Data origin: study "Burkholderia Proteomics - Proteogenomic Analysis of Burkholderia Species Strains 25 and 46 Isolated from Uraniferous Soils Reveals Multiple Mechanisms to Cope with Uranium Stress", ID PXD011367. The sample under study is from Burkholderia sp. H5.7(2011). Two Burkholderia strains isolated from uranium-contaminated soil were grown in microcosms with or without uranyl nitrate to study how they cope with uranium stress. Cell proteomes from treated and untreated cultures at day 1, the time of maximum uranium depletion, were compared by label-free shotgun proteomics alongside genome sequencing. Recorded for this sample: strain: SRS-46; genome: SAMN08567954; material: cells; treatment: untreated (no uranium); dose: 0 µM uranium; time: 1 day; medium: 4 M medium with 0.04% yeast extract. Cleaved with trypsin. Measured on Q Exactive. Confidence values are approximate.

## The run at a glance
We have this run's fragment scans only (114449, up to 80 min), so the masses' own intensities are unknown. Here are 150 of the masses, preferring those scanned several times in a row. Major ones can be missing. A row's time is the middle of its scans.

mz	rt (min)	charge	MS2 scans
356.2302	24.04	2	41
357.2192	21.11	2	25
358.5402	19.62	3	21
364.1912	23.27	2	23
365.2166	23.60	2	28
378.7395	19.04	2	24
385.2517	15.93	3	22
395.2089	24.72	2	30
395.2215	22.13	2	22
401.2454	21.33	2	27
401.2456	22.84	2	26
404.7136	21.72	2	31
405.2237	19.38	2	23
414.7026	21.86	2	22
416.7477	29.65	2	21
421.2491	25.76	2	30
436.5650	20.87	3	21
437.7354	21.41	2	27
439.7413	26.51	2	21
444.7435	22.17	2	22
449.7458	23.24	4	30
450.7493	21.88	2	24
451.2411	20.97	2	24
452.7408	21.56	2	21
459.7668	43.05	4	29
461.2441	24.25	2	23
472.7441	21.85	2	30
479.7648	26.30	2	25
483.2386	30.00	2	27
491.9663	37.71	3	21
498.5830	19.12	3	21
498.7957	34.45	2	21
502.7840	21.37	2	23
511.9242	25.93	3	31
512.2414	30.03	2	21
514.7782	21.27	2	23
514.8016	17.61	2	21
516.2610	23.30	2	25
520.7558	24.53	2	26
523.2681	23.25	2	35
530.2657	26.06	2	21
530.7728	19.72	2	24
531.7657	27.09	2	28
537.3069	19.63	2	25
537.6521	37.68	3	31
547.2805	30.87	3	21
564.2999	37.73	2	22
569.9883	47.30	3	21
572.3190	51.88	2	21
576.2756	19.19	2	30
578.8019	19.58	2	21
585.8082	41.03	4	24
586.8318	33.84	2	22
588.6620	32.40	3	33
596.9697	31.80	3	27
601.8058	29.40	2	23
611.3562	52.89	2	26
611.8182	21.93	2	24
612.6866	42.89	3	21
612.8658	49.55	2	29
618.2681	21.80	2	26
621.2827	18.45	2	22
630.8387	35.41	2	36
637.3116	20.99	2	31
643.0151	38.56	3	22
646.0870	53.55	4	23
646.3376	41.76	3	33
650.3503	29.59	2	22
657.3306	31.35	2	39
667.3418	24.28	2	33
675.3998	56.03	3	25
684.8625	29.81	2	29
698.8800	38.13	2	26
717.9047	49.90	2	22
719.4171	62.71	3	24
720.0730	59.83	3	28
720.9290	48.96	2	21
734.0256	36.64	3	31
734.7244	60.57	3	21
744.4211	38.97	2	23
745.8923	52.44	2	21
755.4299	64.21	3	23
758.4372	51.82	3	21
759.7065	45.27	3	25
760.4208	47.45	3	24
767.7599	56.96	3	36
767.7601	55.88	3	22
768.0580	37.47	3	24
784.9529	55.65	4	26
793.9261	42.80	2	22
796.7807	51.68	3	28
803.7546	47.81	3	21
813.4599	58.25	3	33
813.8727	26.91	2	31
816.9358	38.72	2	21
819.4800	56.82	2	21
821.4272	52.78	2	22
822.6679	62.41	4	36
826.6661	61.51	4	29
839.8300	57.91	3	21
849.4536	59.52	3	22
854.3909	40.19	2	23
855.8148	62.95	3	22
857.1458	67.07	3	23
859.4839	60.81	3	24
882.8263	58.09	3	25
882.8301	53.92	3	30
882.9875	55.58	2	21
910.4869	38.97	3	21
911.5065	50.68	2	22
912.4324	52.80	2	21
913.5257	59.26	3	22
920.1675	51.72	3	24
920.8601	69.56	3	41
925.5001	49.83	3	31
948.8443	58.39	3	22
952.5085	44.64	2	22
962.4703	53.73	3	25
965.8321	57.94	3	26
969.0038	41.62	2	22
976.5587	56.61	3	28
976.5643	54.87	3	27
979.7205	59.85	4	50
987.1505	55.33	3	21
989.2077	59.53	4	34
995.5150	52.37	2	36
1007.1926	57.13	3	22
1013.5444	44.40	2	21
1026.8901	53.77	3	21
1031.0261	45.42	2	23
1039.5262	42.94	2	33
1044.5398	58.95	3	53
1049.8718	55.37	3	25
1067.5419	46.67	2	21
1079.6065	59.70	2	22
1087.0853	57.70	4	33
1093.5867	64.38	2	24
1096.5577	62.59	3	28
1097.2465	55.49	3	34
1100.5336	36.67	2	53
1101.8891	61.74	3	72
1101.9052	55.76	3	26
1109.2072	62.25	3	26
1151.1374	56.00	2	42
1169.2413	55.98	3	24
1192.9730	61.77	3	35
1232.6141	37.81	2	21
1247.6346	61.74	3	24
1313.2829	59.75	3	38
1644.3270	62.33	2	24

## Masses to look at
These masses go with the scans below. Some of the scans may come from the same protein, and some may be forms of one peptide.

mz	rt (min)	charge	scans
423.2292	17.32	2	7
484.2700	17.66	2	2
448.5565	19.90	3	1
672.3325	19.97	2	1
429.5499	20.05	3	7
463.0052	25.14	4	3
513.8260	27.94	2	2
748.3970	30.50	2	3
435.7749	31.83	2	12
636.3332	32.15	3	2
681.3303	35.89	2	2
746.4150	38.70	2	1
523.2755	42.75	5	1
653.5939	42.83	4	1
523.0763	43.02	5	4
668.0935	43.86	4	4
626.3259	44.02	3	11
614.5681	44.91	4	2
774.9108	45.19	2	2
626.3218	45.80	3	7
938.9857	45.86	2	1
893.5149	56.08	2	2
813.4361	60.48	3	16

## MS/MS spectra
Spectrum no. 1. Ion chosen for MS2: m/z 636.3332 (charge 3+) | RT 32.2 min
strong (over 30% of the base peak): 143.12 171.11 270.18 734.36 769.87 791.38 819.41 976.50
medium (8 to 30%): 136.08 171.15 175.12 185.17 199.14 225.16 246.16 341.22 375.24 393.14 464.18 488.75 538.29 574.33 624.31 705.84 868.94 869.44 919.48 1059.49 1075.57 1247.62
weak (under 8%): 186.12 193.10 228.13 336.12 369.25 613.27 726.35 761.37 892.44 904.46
Fragment annotation: 136.08 -> immonium Y; 143.12 -> a2; 171.11 -> b2; 171.15 -> internal-VV-28; 175.12 -> y1; 186.12 -> internal-GK; 199.14 -> internal-VV; 228.13 -> internal-VAG; 270.18 -> b3; 336.12 -> internal-YGD; 341.22 -> internal-AVVA; 369.25 -> b4; 375.24 -> y3; 393.14 -> internal-GYGD; 488.75 -> y9^2+; 538.29 -> y10^2+; 574.33 -> y5; 624.31 -> y12^2+; 705.84 -> y13^2+; 734.36 -> y6; 761.37 -> y15-17^2+; 769.87 -> y15^2+; 791.38 -> y7; 819.41 -> y16^2+; 868.94 -> y17^2+; 869.44 -> y17^2+ iso1; 904.46 -> y18^2+; 919.48 -> y8; 976.50 -> y9; 1075.57 -> y10; 1247.62 -> y12
Proposed peptides:
1. VAVVAGYGDVGKGC[+57.0215]AQSLR: 0.99
Source protein: Adenosylhomocysteinase (ahcY, A0A107FZC2, Burkholderia ubonensis)

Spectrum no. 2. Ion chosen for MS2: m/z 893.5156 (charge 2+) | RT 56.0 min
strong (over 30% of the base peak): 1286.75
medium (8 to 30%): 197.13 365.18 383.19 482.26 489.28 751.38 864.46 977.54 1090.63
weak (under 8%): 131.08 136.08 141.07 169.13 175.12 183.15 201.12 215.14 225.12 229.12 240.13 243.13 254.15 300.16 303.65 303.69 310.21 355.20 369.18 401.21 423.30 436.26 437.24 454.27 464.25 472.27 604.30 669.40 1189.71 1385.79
Fragment annotation: 169.13 -> internal-VP-28; 175.12 -> y1; 197.13 -> internal-VP; 201.12 -> internal-TV; 215.14 -> a2; 225.12 -> b2-18; 243.13 -> b2; 300.16 -> b3; 310.21 -> internal-PVL; 355.20 -> internal-GTVP; 383.19 -> b4-18; 401.21 -> b4; 423.30 -> internal-PVLI; 482.26 -> b5-18; 489.28 -> y5; 604.30 -> y6; 751.38 -> y7; 864.46 -> y8; 977.54 -> y9; 1090.63 -> y10; 1189.71 -> y11; 1286.75 -> y12; 1385.79 -> y13
Proposed peptides:
1. ELGTVPVLILFDTGGVR: 0.99
Source protein: Biotin-independent malonate decarboxylase subunit beta (WI38_12695, A0A117XQS1, Burkholderia ubonensis)

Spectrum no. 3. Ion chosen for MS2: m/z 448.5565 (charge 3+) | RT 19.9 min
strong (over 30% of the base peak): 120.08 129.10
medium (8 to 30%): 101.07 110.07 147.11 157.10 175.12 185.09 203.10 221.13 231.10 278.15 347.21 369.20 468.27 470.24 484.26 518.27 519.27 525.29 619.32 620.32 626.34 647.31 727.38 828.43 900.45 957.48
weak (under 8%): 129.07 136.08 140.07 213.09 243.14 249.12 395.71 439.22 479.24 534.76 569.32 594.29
Fragment annotation: 110.07 -> immonium H; 129.10 -> a2; 157.10 -> b2; 175.12 -> y1; 185.09 -> internal-TT-18; 203.10 -> internal-TT; 213.09 -> internal-TE-18; 231.10 -> internal-TE; 369.20 -> y2; 468.27 -> y3; 470.24 -> y8-18^2+; 479.24 -> y8^2+; 525.29 -> y4; 534.76 -> y9-18^2+; 594.29 -> y10^2+; 626.34 -> y5; 727.38 -> y6; 828.43 -> y7; 957.48 -> y8
Proposed peptides:
1. GVTEETTTGVH[+57.0215]R: 0.90
Source protein: Adenosylhomocysteinase (ahcY, A0A107FZC2, Burkholderia ubonensis)

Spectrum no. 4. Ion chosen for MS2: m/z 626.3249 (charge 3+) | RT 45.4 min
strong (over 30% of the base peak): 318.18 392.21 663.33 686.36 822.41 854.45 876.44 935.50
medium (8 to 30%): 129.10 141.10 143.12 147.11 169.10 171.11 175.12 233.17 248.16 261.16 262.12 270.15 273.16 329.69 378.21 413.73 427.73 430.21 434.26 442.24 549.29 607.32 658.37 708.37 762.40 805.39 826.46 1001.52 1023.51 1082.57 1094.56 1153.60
Fragment annotation: 129.10 -> y1-18; 141.10 -> internal-PA-28; 147.11 -> y1; 169.10 -> internal-PA; 248.16 -> y2; 262.12 -> internal-FN; 270.15 -> b5^2+; 392.21 -> b7^2+; 427.73 -> b8^2+; 430.21 -> internal-PAFN; 434.26 -> y4; 442.24 -> b4; 549.29 -> y5; 658.37 -> a6; 663.33 -> y6; 686.36 -> b6; 762.40 -> y7; 826.46 -> a8; 854.45 -> b8; 876.44 -> y8; 1001.52 -> b9; 1023.51 -> y9; 1094.56 -> y10
Proposed peptides:
1. DGRLPFPAFNVNDSVTK: 0.99
Source protein: Adenosylhomocysteinase (ahcY, A0A107FZC2, Burkholderia ubonensis)
Another precursor seems to contribute: VAFINTGFLDR, 2+, precursor 626.84. Ions: 171.11 -> b2; 175.12 -> y1; 318.18 -> b3; 607.32 -> y5; 708.37 -> y6; 822.41 -> y7; 935.50 -> y8; 1082.57 -> y9; 1153.60 -> y10

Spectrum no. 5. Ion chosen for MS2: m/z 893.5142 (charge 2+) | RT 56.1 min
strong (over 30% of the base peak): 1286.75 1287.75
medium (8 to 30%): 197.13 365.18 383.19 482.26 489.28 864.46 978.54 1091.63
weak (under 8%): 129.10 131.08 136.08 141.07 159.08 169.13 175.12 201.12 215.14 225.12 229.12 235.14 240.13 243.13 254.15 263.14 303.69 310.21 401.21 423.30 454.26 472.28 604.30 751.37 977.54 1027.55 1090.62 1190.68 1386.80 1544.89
Same precursor as scan 2 and at about the same time. Shared peaks include scan 2's y1, y5, y6, y7, y8, y9, y10 and y12.
Fragment annotation: 175.12 -> y1; 215.14 -> a2; 225.12 -> b2-18; 243.13 -> b2; 310.21 -> internal-PVL; 383.19 -> b4-18; 401.21 -> b4; 423.30 -> internal-PVLI; 482.26 -> b5-18; 489.28 -> y5; 604.30 -> y6; 751.37 -> y7; 864.46 -> y8; 977.54 -> y9; 1090.62 -> y10; 1286.75 -> y12
Proposed peptides:
1. ELGTVPVLILFDTGGVR: 0.99
Source protein: Biotin-independent malonate decarboxylase subunit beta (WI38_12695, A0A117XQS1, Burkholderia ubonensis)

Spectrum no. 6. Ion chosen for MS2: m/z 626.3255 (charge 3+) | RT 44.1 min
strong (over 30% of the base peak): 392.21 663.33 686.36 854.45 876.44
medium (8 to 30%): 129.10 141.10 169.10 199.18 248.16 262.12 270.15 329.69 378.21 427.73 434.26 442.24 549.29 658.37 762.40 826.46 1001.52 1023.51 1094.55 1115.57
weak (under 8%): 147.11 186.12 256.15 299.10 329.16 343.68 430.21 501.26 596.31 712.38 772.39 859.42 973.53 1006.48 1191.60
The same precursor as scan 4. The peaks in common include that scan's y2, y4, y5, y6, y7, y8, y9 and y10.
Fragment annotation: 129.10 -> y1-18; 141.10 -> internal-PA-28; 147.11 -> y1; 169.10 -> internal-PA; 248.16 -> y2; 262.12 -> internal-FN; 270.15 -> b5^2+; 329.16 -> b3; 343.68 -> b6^2+; 392.21 -> b7^2+; 427.73 -> b8^2+; 430.21 -> y8-17^2+; 434.26 -> y4; 442.24 -> b4; 501.26 -> b9^2+; 549.29 -> y5; 596.31 -> y11^2+; 658.37 -> a6; 663.33 -> y6; 686.36 -> b6; 762.40 -> y7; 826.46 -> a8; 854.45 -> b8; 859.42 -> y8-17; 876.44 -> y8; 973.53 -> a9; 1001.52 -> b9; 1006.48 -> y9-17; 1023.51 -> y9; 1094.55 -> y10; 1115.57 -> b10; 1191.60 -> y11
Proposed peptides:
1. DGRLPFPAFNVNDSVTK: 0.99
Source protein: Adenosylhomocysteinase (ahcY, A0A107FZC2, Burkholderia ubonensis)

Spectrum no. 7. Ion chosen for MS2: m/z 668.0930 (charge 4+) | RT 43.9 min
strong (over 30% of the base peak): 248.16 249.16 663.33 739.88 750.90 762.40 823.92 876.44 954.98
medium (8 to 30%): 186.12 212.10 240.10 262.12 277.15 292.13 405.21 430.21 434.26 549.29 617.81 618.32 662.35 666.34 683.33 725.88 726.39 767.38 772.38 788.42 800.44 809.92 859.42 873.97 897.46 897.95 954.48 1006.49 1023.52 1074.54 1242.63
Compared with scan 6, this peptide measures about 792.39 Da heavier. Recurring here: scan 6's y2, y4, y5, y6, y7, y8 and y9. Shifted by that mass, divided by the ion's charge: scan 6's b5^2+ to 666.34 (b11^2+ here), b6^2+ to 739.88 (b12^2+ here), b8^2+ to 823.92 (b14^2+ here), b9^2+ to 897.46 (b15^2+ here).
Fragment annotation: 248.16 -> y2; 249.16 -> a2; 262.12 -> internal-FN; 277.15 -> b2; 292.13 -> internal-YQ; 405.21 -> b3; 430.21 -> y8-17^2+; 434.26 -> y4; 549.29 -> y5; 617.81 -> b10^2+; 663.33 -> y6; 666.34 -> b11^2+; 739.88 -> b12^2+; 762.40 -> y7; 823.92 -> b14^2+; 859.42 -> y8-17; 876.44 -> y8; 897.46 -> b15^2+; 897.95 -> b15^2+ iso1; 954.48 -> b16^2+; 954.98 -> b16^2+ iso1; 1006.49 -> y9-17; 1023.52 -> y9
Proposed peptides:
1. LYQMEKDGRLPFPAFNVNDSVTK: 0.99
Source protein: Adenosylhomocysteinase (ahcY, A0A107FZC2, Burkholderia ubonensis)

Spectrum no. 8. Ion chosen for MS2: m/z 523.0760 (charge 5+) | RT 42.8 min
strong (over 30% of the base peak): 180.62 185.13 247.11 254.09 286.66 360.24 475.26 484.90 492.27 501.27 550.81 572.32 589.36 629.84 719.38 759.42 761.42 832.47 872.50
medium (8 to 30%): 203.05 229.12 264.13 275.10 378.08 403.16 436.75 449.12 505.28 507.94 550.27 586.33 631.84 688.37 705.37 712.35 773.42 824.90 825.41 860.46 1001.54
Fragment annotation: 180.62 -> y3^2+; 264.13 -> a2; 275.10 -> b2-17; 286.66 -> y5^2+; 360.24 -> y3; 403.16 -> b3-17; 475.26 -> y4; 507.94 -> y13^3+; 572.32 -> y5; 719.38 -> y6; 761.42 -> y13^2+; 824.90 -> b13-18^2+; 832.47 -> y7
Proposed peptides:
1. QYQWENIKPQVDHIIFPDGKR: 0.90
Source protein: Adenosylhomocysteinase (ahcY, A0A107FZC2, Burkholderia ubonensis)

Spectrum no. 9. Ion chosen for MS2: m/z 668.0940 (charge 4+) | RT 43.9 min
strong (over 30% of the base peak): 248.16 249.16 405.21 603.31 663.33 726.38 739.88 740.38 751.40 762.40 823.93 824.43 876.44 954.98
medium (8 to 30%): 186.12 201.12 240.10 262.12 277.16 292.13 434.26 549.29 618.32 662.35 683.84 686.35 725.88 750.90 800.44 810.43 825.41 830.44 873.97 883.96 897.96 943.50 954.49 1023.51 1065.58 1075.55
The same precursor as scan 7 and at about the same time. Recurring here: that scan's b16^2+, y2, y4, y5, y6, y7, y8 and y9.
Fragment annotation: 201.12 -> internal-VT; 248.16 -> y2; 249.16 -> a2; 262.12 -> internal-FN; 277.16 -> b2; 405.21 -> b3; 434.26 -> y4; 549.29 -> y5; 663.33 -> y6; 739.88 -> b12^2+; 740.38 -> b12^2+ iso1; 762.40 -> y7; 823.93 -> b14^2+; 824.43 -> b14^2+ iso1; 876.44 -> y8; 954.49 -> b16^2+; 1023.51 -> y9
Proposed peptides:
1. LYQMEKDGRLPFPAFNVNDSVTK: 0.90
Source protein: Adenosylhomocysteinase (ahcY, A0A107FZC2, Burkholderia ubonensis)

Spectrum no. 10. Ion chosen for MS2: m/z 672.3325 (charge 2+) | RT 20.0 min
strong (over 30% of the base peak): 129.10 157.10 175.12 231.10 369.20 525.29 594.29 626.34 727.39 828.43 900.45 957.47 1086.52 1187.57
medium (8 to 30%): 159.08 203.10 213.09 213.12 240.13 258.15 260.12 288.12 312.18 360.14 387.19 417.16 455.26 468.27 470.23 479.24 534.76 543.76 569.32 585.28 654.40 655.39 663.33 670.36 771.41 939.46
Same neutral mass as scan 3, at another charge and at about the same time. Shared peaks include that scan's y3, y4, y5, y6, y7, y8, y8^2+ and y10^2+.
Fragment annotation: 129.10 -> a2; 157.10 -> b2; 159.08 -> internal-TG; 175.12 -> y1; 203.10 -> internal-TT; 213.09 -> internal-TE-18; 231.10 -> internal-TE; 240.13 -> b3-18; 258.15 -> b3; 260.12 -> internal-TTG; 360.14 -> internal-TEE; 369.20 -> y2; 387.19 -> b4; 468.27 -> y3; 470.23 -> y8-18^2+; 479.24 -> y8^2+; 525.29 -> y4; 534.76 -> y9-18^2+; 543.76 -> y9^2+; 585.28 -> b11^2+; 594.29 -> y10^2+; 626.34 -> y5; 663.33 -> p-18^2+; 727.39 -> y6; 828.43 -> y7; 939.46 -> y8-18; 957.47 -> y8; 1086.52 -> y9; 1187.57 -> y10
Proposed peptides:
1. GVTEETTTGVH[+57.0215]R: 0.70
Source protein: Adenosylhomocysteinase (ahcY, A0A107FZC2, Burkholderia ubonensis), if the peptide is right

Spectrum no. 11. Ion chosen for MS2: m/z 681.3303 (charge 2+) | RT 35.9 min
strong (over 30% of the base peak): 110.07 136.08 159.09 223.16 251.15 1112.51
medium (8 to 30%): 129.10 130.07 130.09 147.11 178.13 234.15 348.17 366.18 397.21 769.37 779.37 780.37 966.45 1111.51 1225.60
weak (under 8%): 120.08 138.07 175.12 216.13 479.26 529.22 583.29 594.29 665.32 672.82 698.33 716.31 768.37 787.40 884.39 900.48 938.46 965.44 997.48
Fragment annotation: 110.07 -> immonium H; 129.10 -> y1-18; 130.09 -> y1-17; 136.08 -> immonium Y; 147.11 -> y1; 159.09 -> immonium W; 216.13 -> y2-18; 223.16 -> a2; 234.15 -> y2; 251.15 -> b2; 348.17 -> b3-18; 366.18 -> b3; 397.21 -> y3; 479.26 -> b4; 583.29 -> y4; 594.29 -> b5; 665.32 -> b6; 672.82 -> p-17^2+; 768.37 -> y6; 779.37 -> b7; 965.44 -> b8; 1111.51 -> y9
Proposed peptides:
1. HLDIDANWYSK: 0.99
Source protein: Adenosylhomocysteinase (ahcY, A0A107FZC2, Burkholderia ubonensis)

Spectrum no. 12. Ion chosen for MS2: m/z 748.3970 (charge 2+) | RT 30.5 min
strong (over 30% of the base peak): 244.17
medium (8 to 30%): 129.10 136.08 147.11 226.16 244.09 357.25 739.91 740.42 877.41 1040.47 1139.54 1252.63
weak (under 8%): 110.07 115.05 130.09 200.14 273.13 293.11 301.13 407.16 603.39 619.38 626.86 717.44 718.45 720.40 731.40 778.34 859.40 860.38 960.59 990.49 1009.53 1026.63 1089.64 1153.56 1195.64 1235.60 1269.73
Fragment annotation: 115.05 -> b2; 129.10 -> y1-18; 130.09 -> y1-17; 136.08 -> immonium Y; 147.11 -> y1; 226.16 -> y2-18; 244.09 -> b3; 244.17 -> y2; 293.11 -> internal-EY; 357.25 -> y3; 407.16 -> b4; 619.38 -> y5; 626.86 -> y10^2+; 718.45 -> y6; 778.34 -> b7; 859.40 -> b8-18; 860.38 -> b8-17; 877.41 -> b8; 960.59 -> y8; 1040.47 -> b9; 1089.64 -> y9; 1139.54 -> b10; 1235.60 -> b11-17; 1252.63 -> b11
Proposed peptides:
1. GGEYENKVYVLPK: 0.99
Source protein: Adenosylhomocysteinase (ahcY, A0A107FZC2, Burkholderia ubonensis)

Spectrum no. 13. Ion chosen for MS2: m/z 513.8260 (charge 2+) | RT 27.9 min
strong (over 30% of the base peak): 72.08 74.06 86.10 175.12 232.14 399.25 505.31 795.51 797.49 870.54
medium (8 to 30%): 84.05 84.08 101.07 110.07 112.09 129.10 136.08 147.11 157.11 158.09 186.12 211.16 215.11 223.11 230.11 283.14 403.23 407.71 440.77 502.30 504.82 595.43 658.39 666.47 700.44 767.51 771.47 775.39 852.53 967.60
Fragment annotation: 72.08 -> immonium V; 84.05 -> immonium E-18; 86.10 -> immonium L/I; 112.09 -> immonium R-17; 157.11 -> y1-18; 158.09 -> y1-17; 175.12 -> y1; 215.11 -> y2-17; 232.14 -> y2; 504.82 -> p-18^2+; 505.31 -> p-17^2+; 595.43 -> b5; 658.39 -> y6; 666.47 -> b6; 767.51 -> a7; 771.47 -> y7; 795.51 -> b7; 852.53 -> b8; 870.54 -> y8
Proposed peptides:
1. RVILLAEGR: 0.99
Source protein: Adenosylhomocysteinase (ahcY, A0A107FZC2, Burkholderia ubonensis)

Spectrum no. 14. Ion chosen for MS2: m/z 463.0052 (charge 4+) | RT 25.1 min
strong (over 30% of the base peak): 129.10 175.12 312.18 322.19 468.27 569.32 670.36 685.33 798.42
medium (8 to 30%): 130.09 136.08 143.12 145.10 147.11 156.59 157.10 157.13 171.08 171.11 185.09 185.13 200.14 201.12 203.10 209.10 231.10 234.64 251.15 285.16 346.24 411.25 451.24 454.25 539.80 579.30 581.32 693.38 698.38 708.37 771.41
Fragment annotation: 129.10 -> internal-GV-28; 156.59 -> y2^2+; 157.10 -> internal-GV; 157.13 -> a2; 175.12 -> y1; 185.09 -> internal-TT-18; 185.13 -> b2; 201.12 -> internal-VT; 203.10 -> internal-TT; 209.10 -> internal-AH; 231.10 -> internal-TE; 234.64 -> y4^2+; 251.15 -> internal-HI; 285.16 -> y5^2+; 312.18 -> y2; 322.19 -> b3; 411.25 -> y3; 451.24 -> y4-17; 468.27 -> y4; 539.80 -> b10^2+; 569.32 -> y5; 579.30 -> y16^3+; 581.32 -> b11-18^2+; 670.36 -> y6; 771.41 -> y7
Proposed peptides:
1. LAHIKGVTEETTTGVHR: 0.99
Source protein: Adenosylhomocysteinase (ahcY, A0A107FZC2, Burkholderia ubonensis)

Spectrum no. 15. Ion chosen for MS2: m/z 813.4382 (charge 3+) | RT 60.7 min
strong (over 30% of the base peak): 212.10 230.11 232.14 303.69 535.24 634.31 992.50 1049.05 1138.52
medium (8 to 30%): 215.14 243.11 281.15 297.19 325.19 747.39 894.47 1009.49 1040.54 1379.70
Fragment annotation: no assignments
Proposed peptides: no peptide assigned

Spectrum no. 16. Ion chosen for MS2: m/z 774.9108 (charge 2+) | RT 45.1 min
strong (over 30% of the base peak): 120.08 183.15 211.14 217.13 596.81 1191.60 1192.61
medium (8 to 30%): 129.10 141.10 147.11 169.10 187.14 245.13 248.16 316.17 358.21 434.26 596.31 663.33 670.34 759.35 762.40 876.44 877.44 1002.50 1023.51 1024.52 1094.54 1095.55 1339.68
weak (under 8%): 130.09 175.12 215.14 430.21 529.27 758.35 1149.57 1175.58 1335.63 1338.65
Against scan 4, the neutral mass is about 328.15 Da lighter. The peaks in common include scan 4's y1, y2, y4, y6, y7, y8, y9 and y10. Moved by the same mass: that scan's b6 to 358.21 (b3 here).
Fragment annotation: 120.08 -> immonium F; 129.10 -> y1-18; 130.09 -> y1-17; 141.10 -> internal-PA-28; 147.11 -> y1; 169.10 -> internal-PA; 183.15 -> a2; 211.14 -> b2; 217.13 -> internal-PF-28; 245.13 -> internal-PF; 248.16 -> y2; 316.17 -> internal-FPA; 358.21 -> b3; 430.21 -> y8-17^2+; 434.26 -> y4; 529.27 -> internal-PAFNV; 596.31 -> y11^2+; 663.33 -> y6; 762.40 -> y7; 876.44 -> y8; 1023.51 -> y9; 1094.54 -> y10; 1191.60 -> y11
Proposed peptides:
1. LPFPAFNVNDSVTK: 0.99
Source protein: Adenosylhomocysteinase (ahcY, A0A107FZC2, Burkholderia ubonensis)

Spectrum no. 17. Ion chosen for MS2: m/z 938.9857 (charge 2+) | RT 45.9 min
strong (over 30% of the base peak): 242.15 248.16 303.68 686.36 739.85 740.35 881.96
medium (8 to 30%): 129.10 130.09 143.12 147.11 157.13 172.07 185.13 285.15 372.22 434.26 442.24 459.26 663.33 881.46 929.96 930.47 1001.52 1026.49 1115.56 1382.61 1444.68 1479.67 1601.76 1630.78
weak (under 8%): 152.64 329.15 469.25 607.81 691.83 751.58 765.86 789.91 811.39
Same neutral mass as scan 6, in a different charge state, but 2 min later. Shared peaks include that scan's b4, b6, b9, b10, y1, y2, y4 and y6.
Fragment annotation: 129.10 -> y1-18; 130.09 -> y1-17; 147.11 -> y1; 248.16 -> y2; 329.15 -> b3; 434.26 -> y4; 442.24 -> b4; 607.81 -> b11^2+; 663.33 -> y6; 686.36 -> b6; 881.46 -> y16^2+; 881.96 -> y16^2+ iso1; 930.47 -> p-17^2+; 1001.52 -> b9; 1115.56 -> b10
Proposed peptides:
1. DGRLPFPAFNVNDSVTK: 0.99
Source protein: Adenosylhomocysteinase (ahcY, A0A107FZC2, Burkholderia ubonensis)

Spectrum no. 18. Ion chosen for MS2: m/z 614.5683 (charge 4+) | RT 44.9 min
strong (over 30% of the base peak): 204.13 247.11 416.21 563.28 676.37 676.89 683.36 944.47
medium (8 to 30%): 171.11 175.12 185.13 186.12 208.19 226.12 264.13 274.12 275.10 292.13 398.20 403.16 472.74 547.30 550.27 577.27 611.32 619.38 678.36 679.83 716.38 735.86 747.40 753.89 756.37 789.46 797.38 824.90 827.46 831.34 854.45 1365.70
Against scan 8, the neutral mass is about 156.10 Da lighter. Shifted by that mass, divided by the ion's charge: scan 8's y3 to 204.13 (y2 here), y5 to 416.21 (y4 here), y6 to 563.28 (y5 here), y7 to 676.37 (y6 here), y13^2+ to 683.36 (y12^2+ here).
Fragment annotation: 186.12 -> y2-18; 204.13 -> y2; 226.12 -> internal-PQ; 264.13 -> a2; 274.12 -> b2-18; 275.10 -> b2-17; 292.13 -> b2; 398.20 -> y4-18; 403.16 -> b3-17; 416.21 -> y4; 563.28 -> y5; 577.27 -> internal-PQVDH; 676.37 -> y6; 683.36 -> y12^2+; 747.40 -> y13^2+; 756.37 -> b12-18^2+; 789.46 -> y7; 824.90 -> b13-18^2+; 831.34 -> b6-18; 1365.70 -> y12
Proposed peptides:
1. QYQWENIKPQVDHIIFPDGK: 0.90
Source protein: Adenosylhomocysteinase (ahcY, A0A107FZC2, Burkholderia ubonensis)

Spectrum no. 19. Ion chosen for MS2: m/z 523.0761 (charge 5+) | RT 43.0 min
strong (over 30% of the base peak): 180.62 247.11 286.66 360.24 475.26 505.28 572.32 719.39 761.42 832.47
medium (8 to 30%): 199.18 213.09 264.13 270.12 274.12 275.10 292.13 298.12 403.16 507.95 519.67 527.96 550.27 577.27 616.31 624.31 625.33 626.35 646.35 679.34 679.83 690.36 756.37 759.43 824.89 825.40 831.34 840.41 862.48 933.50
Same precursor as scan 8 and at about the same time. The peaks in common include that scan's y3^2+, y4, y5, y5^2+, y6, y7, y13^2+ and y13^3+.
Fragment annotation: 180.62 -> y3^2+; 213.09 -> internal-PD; 264.13 -> a2; 274.12 -> b2-18; 275.10 -> b2-17; 286.66 -> y5^2+; 292.13 -> b2; 360.24 -> y3; 403.16 -> b3-17; 475.26 -> y4; 507.95 -> y13^3+; 519.67 -> p-17^5+; 572.32 -> y5; 577.27 -> internal-PQVDH; 626.35 -> y16^3+; 690.36 -> internal-PQVDHI; 719.39 -> y6; 756.37 -> b12-18^2+; 761.42 -> y13^2+; 824.89 -> b13-18^2+; 831.34 -> b6-18; 832.47 -> y7
Proposed peptides:
1. QYQWENIKPQVDHIIFPDGKR: 0.90
Source protein: Adenosylhomocysteinase (ahcY, A0A107FZC2, Burkholderia ubonensis)

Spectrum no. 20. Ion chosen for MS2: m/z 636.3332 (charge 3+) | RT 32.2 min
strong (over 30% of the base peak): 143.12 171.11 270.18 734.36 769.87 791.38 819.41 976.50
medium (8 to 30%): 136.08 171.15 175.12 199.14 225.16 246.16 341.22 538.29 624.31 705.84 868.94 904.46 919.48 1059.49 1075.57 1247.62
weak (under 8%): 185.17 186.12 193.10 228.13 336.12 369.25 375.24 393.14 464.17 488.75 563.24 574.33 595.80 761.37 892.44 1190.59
The same precursor as scan 1 and at about the same time. The peaks in common include that scan's y10^2+, y12, y12^2+, y13^2+, y15^2+, y16^2+, y17^2+ and y18^2+.
Fragment annotation: 136.08 -> immonium Y; 143.12 -> a2; 171.11 -> b2; 171.15 -> internal-VV-28; 175.12 -> y1; 186.12 -> internal-GK; 199.14 -> internal-VV; 228.13 -> internal-VAG; 270.18 -> b3; 336.12 -> internal-YGD; 341.22 -> internal-AVVA; 369.25 -> b4; 375.24 -> y3; 393.14 -> internal-GYGD; 488.75 -> y9^2+; 538.29 -> y10^2+; 574.33 -> y5; 595.80 -> y11^2+; 624.31 -> y12^2+; 705.84 -> y13^2+; 734.36 -> y6; 761.37 -> y15-17^2+; 769.87 -> y15^2+; 791.38 -> y7; 819.41 -> y16^2+; 868.94 -> y17^2+; 904.46 -> y18^2+; 919.48 -> y8; 976.50 -> y9; 1075.57 -> y10; 1190.59 -> y11; 1247.62 -> y12
Proposed peptides:
1. VAVVAGYGDVGKGC[+57.0215]AQSLR: 0.99
Source protein: Adenosylhomocysteinase (ahcY, A0A107FZC2, Burkholderia ubonensis)

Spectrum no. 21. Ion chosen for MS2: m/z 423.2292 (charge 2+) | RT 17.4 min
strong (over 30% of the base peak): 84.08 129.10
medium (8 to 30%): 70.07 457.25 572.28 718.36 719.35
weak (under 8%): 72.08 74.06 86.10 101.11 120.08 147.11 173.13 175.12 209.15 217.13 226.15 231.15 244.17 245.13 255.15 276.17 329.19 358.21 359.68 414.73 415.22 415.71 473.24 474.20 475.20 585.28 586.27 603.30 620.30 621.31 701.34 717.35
Fragment annotation: 70.07 -> immonium P; 84.08 -> immonium K-17; 101.11 -> a1; 175.12 -> y1; 255.15 -> y2-17; 329.19 -> y3; 717.35 -> y6
Proposed peptides:
1. KWMAGPR: 0.55
Source protein: Flavin oxidoreductase / NADH oxidase family protein (DM43_1713, A0AA88YUV8, Burkholderia cepacia), if the peptide is right

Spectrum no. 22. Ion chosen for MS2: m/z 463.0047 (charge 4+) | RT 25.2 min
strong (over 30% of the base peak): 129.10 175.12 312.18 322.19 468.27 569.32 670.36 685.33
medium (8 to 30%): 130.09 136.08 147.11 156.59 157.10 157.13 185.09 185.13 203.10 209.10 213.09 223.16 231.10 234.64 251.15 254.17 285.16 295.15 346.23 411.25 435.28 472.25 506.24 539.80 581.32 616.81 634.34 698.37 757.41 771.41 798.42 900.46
Same precursor as scan 14 and at about the same time. Recurring here: that scan's y2^2+, y3, y4, y4^2+, y5, y5^2+, y6 and y7.
Fragment annotation: 129.10 -> internal-GV-28; 156.59 -> y2^2+; 157.10 -> internal-GV; 157.13 -> a2; 175.12 -> y1; 185.09 -> internal-TT-18; 185.13 -> b2; 203.10 -> internal-TT; 209.10 -> internal-AH; 213.09 -> internal-TE-18; 223.16 -> internal-HI-28; 231.10 -> internal-TE; 234.64 -> y4^2+; 251.15 -> internal-HI; 285.16 -> y5^2+; 295.15 -> y2-17; 312.18 -> y2; 322.19 -> b3; 411.25 -> y3; 435.28 -> b4; 468.27 -> y4; 472.25 -> y13^3+; 506.24 -> y9-18^2+; 539.80 -> b10^2+; 569.32 -> y5; 581.32 -> b11-18^2+; 670.36 -> y6; 771.41 -> y7; 900.46 -> y8
Proposed peptides:
1. LAHIKGVTEETTTGVHR: 0.99
Source protein: Adenosylhomocysteinase (ahcY, A0A107FZC2, Burkholderia ubonensis)

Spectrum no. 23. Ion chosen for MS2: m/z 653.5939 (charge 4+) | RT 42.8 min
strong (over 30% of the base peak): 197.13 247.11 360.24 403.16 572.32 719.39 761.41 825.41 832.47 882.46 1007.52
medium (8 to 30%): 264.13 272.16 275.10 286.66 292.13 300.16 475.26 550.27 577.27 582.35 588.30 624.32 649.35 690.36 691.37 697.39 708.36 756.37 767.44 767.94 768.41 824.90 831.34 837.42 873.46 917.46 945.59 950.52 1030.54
The same neutral mass as scan 19, at another charge and at about the same time. Shared peaks include scan 19's b2, y3, y4, y5, y5^2+, y6, y7 and y13^2+.
Fragment annotation: 264.13 -> a2; 275.10 -> b2-17; 286.66 -> y5^2+; 292.13 -> b2; 360.24 -> y3; 403.16 -> b3-17; 475.26 -> y4; 572.32 -> y5; 577.27 -> internal-PQVDH; 690.36 -> internal-PQVDHI; 719.39 -> y6; 756.37 -> b12-18^2+; 761.41 -> y13^2+; 824.90 -> b13-18^2+; 825.41 -> b13-18^2+ iso1; 831.34 -> b6-18; 832.47 -> y7
Proposed peptides:
1. QYQWENIKPQVDHIIFPDGKR: 0.90
Source protein: Adenosylhomocysteinase (ahcY, A0A107FZC2, Burkholderia ubonensis)

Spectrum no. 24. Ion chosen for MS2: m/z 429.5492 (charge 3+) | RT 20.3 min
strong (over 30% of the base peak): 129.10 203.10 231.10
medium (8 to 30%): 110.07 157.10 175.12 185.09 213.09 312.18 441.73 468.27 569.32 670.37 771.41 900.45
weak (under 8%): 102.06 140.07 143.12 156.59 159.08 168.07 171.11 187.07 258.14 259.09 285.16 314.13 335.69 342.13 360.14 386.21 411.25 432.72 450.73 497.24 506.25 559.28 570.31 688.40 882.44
Compared with scan 3, the neutral mass is about 57.02 Da lighter. The peaks in common include that scan's b2 and y1. Shifted by that mass: scan 3's y2 to 312.18, y3 to 411.25, y4 to 468.27, y5 to 569.32, y6 to 670.37.
Fragment annotation: 102.06 -> immonium E; 110.07 -> immonium H; 129.10 -> a2; 156.59 -> y2^2+; 157.10 -> b2; 159.08 -> internal-TG; 175.12 -> y1; 185.09 -> internal-TT-18; 203.10 -> internal-TT; 213.09 -> internal-TE-18; 231.10 -> internal-TE; 258.14 -> b3; 259.09 -> internal-EE; 285.16 -> y5^2+; 312.18 -> y2; 335.69 -> y6^2+; 342.13 -> internal-TEE-18; 360.14 -> internal-TEE; 386.21 -> y7^2+; 411.25 -> y3; 441.73 -> y8-18^2+; 450.73 -> y8^2+; 468.27 -> y4; 506.25 -> y9-18^2+; 569.32 -> y5; 670.37 -> y6; 771.41 -> y7; 882.44 -> y8-18; 900.45 -> y8
Proposed peptides:
1. GVTEETTTGVHR: 0.99
Source protein: Adenosylhomocysteinase (ahcY, A0A107FZC2, Burkholderia ubonensis)

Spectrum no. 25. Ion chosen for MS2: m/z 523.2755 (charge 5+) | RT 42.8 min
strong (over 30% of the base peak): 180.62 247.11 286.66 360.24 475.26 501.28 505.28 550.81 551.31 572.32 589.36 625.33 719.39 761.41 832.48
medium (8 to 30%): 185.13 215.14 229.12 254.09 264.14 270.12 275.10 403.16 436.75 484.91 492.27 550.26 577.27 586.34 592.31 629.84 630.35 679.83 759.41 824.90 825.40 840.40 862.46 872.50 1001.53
Fragment annotation: 180.62 -> y3^2+; 264.14 -> a2; 275.10 -> b2-17; 286.66 -> y5^2+; 360.24 -> y3; 403.16 -> b3-18; 475.26 -> y4; 572.32 -> y5; 719.39 -> y6; 761.41 -> y13^2+; 825.40 -> b13-18^2+; 832.48 -> y7
Proposed peptides:
1. QYEWENIKPQVDHIIFPDGKR: 0.70
2. QYQWENIKPQVDHIIFPDGKR at M+1: 0.20
The fragments do not clearly separate these candidates.
Source protein: Adenosylhomocysteinase (ahcY, A0A107FZC2, Burkholderia ubonensis) (or a close relative), if the peptide is right

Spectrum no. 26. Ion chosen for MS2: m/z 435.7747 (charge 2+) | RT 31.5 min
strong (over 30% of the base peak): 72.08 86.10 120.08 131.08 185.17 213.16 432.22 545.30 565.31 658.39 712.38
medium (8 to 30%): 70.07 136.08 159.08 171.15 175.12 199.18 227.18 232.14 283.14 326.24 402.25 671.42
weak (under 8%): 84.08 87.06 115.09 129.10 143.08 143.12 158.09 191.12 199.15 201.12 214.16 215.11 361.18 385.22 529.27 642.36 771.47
Compared with scan 13, this peptide measures about 156.10 Da lighter. Recurring here: that scan's y1, y2, y6 and y7.
Fragment annotation: 72.08 -> immonium V; 86.10 -> immonium L/I; 158.09 -> y1-17; 175.12 -> y1; 185.17 -> a2; 199.18 -> internal-IL-28; 213.16 -> b2; 215.11 -> y2-17; 227.18 -> internal-IL; 232.14 -> y2; 326.24 -> b3; 361.18 -> y3; 432.22 -> y4; 545.30 -> y5; 658.39 -> y6; 771.47 -> y7
Proposed peptides:
1. VILLAEGR: 0.99
Source protein: Adenosylhomocysteinase (ahcY, A0A107FZC2, Burkholderia ubonensis)

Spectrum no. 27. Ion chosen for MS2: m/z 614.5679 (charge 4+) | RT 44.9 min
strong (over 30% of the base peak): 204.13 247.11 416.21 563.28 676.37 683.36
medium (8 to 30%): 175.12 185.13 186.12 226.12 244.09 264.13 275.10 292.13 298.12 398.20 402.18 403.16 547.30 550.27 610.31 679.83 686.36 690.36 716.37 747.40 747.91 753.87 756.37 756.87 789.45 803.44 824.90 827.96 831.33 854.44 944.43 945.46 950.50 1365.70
The same precursor as scan 18 and at about the same time. Recurring here: scan 18's b2, y2, y4, y5, y6, y7 and y12^2+.
Fragment annotation: 186.12 -> y2-18; 204.13 -> y2; 226.12 -> internal-PQ; 244.09 -> internal-EN; 264.13 -> a2; 275.10 -> b2-17; 292.13 -> b2; 398.20 -> y4-18; 402.18 -> b3-18; 403.16 -> b3-17; 416.21 -> y4; 563.28 -> y5; 610.31 -> p-17^4+; 676.37 -> y6; 683.36 -> y12^2+; 690.36 -> internal-PQVDHI; 756.37 -> b12-18^2+; 756.87 -> b12-18^2+ iso1; 789.45 -> y7; 824.90 -> b13-18^2+; 944.43 -> b7-18
Proposed peptides:
1. QYQWENIKPQVDHIIFPDGK: 0.90
Source protein: Adenosylhomocysteinase (ahcY, A0A107FZC2, Burkholderia ubonensis)

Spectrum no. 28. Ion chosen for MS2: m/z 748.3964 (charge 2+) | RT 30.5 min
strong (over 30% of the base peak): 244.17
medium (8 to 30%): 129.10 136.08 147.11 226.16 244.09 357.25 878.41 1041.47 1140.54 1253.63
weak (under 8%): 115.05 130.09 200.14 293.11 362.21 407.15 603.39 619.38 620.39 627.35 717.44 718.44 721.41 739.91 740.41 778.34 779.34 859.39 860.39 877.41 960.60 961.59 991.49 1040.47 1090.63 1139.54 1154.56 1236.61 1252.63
Same precursor as scan 12 and at about the same time. Shared peaks include scan 12's b9, b10, b11, y1, y2, y3, y5 and y8.
Fragment annotation: 115.05 -> b2; 129.10 -> y1-18; 130.09 -> y1-17; 136.08 -> immonium Y; 147.11 -> y1; 226.16 -> y2-18; 244.09 -> b3; 244.17 -> y2; 293.11 -> internal-EY; 357.25 -> y3; 362.21 -> internal-VYV; 407.15 -> b4; 619.38 -> y5; 778.34 -> b7; 859.39 -> b8-18; 877.41 -> b8; 960.60 -> y8; 1040.47 -> b9; 1139.54 -> b10; 1252.63 -> b11
Proposed peptides:
1. GGEYENKVYVLPK: 0.99
Source protein: Adenosylhomocysteinase (ahcY, A0A107FZC2, Burkholderia ubonensis)

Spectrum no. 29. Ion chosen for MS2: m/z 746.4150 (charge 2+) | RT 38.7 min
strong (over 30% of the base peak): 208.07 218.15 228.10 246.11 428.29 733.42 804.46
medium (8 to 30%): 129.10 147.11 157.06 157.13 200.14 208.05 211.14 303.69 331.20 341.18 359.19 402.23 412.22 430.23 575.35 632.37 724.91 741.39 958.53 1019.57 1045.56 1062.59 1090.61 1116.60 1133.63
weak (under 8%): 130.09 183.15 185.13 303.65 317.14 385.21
Fragment annotation: no assignments
Proposed peptides: not identified

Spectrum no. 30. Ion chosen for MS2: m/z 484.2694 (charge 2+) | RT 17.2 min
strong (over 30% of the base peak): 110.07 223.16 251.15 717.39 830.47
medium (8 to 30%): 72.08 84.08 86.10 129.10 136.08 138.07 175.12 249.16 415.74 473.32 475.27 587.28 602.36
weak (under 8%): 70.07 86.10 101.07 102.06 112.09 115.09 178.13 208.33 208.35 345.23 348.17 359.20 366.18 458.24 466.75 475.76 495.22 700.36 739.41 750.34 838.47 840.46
Fragment annotation: 72.08 -> immonium V; 84.08 -> immonium K-17; 86.10 -> immonium L/I; 102.06 -> immonium E; 110.07 -> immonium H; 112.09 -> immonium R-17; 175.12 -> y1; 223.16 -> a2; 251.15 -> b2; 345.23 -> y3; 348.17 -> b3-18; 359.20 -> y6^2+; 366.18 -> b3; 415.74 -> y7^2+; 473.32 -> y4; 475.27 -> p-18^2+; 475.76 -> p-17^2+; 495.22 -> b4; 602.36 -> y5; 700.36 -> y6-17; 717.39 -> y6; 830.47 -> y7
Proposed peptides:
1. HLDEKVAR: 0.99
Source protein: Adenosylhomocysteinase (ahcY, A0A107FZC2, Burkholderia ubonensis)

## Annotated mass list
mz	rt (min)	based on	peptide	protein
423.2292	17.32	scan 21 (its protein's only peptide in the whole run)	KWMAGPR (uncertain)	Flavin oxidoreductase / NADH oxidase family protein (A0AA88YUV8), if the peptide is right (rests on one peptide)
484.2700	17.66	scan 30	HLDEKVAR	ahcY
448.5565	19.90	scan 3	GVTEETTTGVH[+57.0215]R	ahcY
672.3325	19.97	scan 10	GVTEETTTGVH[+57.0215]R (uncertain)	ahcY, if the peptide is right
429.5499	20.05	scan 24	GVTEETTTGVHR	ahcY
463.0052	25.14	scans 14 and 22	LAHIKGVTEETTTGVHR	ahcY
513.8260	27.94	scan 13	RVILLAEGR	ahcY
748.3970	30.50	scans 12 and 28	GGEYENKVYVLPK	ahcY
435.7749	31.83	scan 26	VILLAEGR	ahcY
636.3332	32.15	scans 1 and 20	VAVVAGYGDVGKGC[+57.0215]AQSLR	ahcY
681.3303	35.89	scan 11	HLDIDANWYSK	ahcY
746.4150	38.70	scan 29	not assigned	-
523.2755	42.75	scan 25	QYEWENIKPQVDHIIFPDGKR (uncertain)	ahcY (or a close relative), if the peptide is right
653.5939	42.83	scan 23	QYQWENIKPQVDHIIFPDGKR	ahcY
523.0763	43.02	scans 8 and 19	QYQWENIKPQVDHIIFPDGKR	ahcY
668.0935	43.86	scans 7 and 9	LYQMEKDGRLPFPAFNVNDSVTK	ahcY
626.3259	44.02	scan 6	DGRLPFPAFNVNDSVTK	ahcY
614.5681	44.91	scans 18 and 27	QYQWENIKPQVDHIIFPDGK	ahcY
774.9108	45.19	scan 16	LPFPAFNVNDSVTK	ahcY
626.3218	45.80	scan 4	DGRLPFPAFNVNDSVTK	ahcY
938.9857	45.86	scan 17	DGRLPFPAFNVNDSVTK	ahcY
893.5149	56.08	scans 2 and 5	ELGTVPVLILFDTGGVR	Biotin-independent malonate decarboxylase subunit beta (A0A117XQS1)
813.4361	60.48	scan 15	not assigned	-

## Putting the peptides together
- Scans 1, 3, 4, 6, 7, 8, 9, 11, 12, 13, 14, 16, 17, 18, 19, 20, 22, 23, 24, 26, 27, 28 and 30: 13 peptides of Adenosylhomocysteinase (ahcY, A0A107FZC2, Burkholderia ubonensis). These scans cover residues 177-187, 189-228, 257-275, 355-383 and 416-436 of its 472 residues. Scans 10 and 25 may belong here too.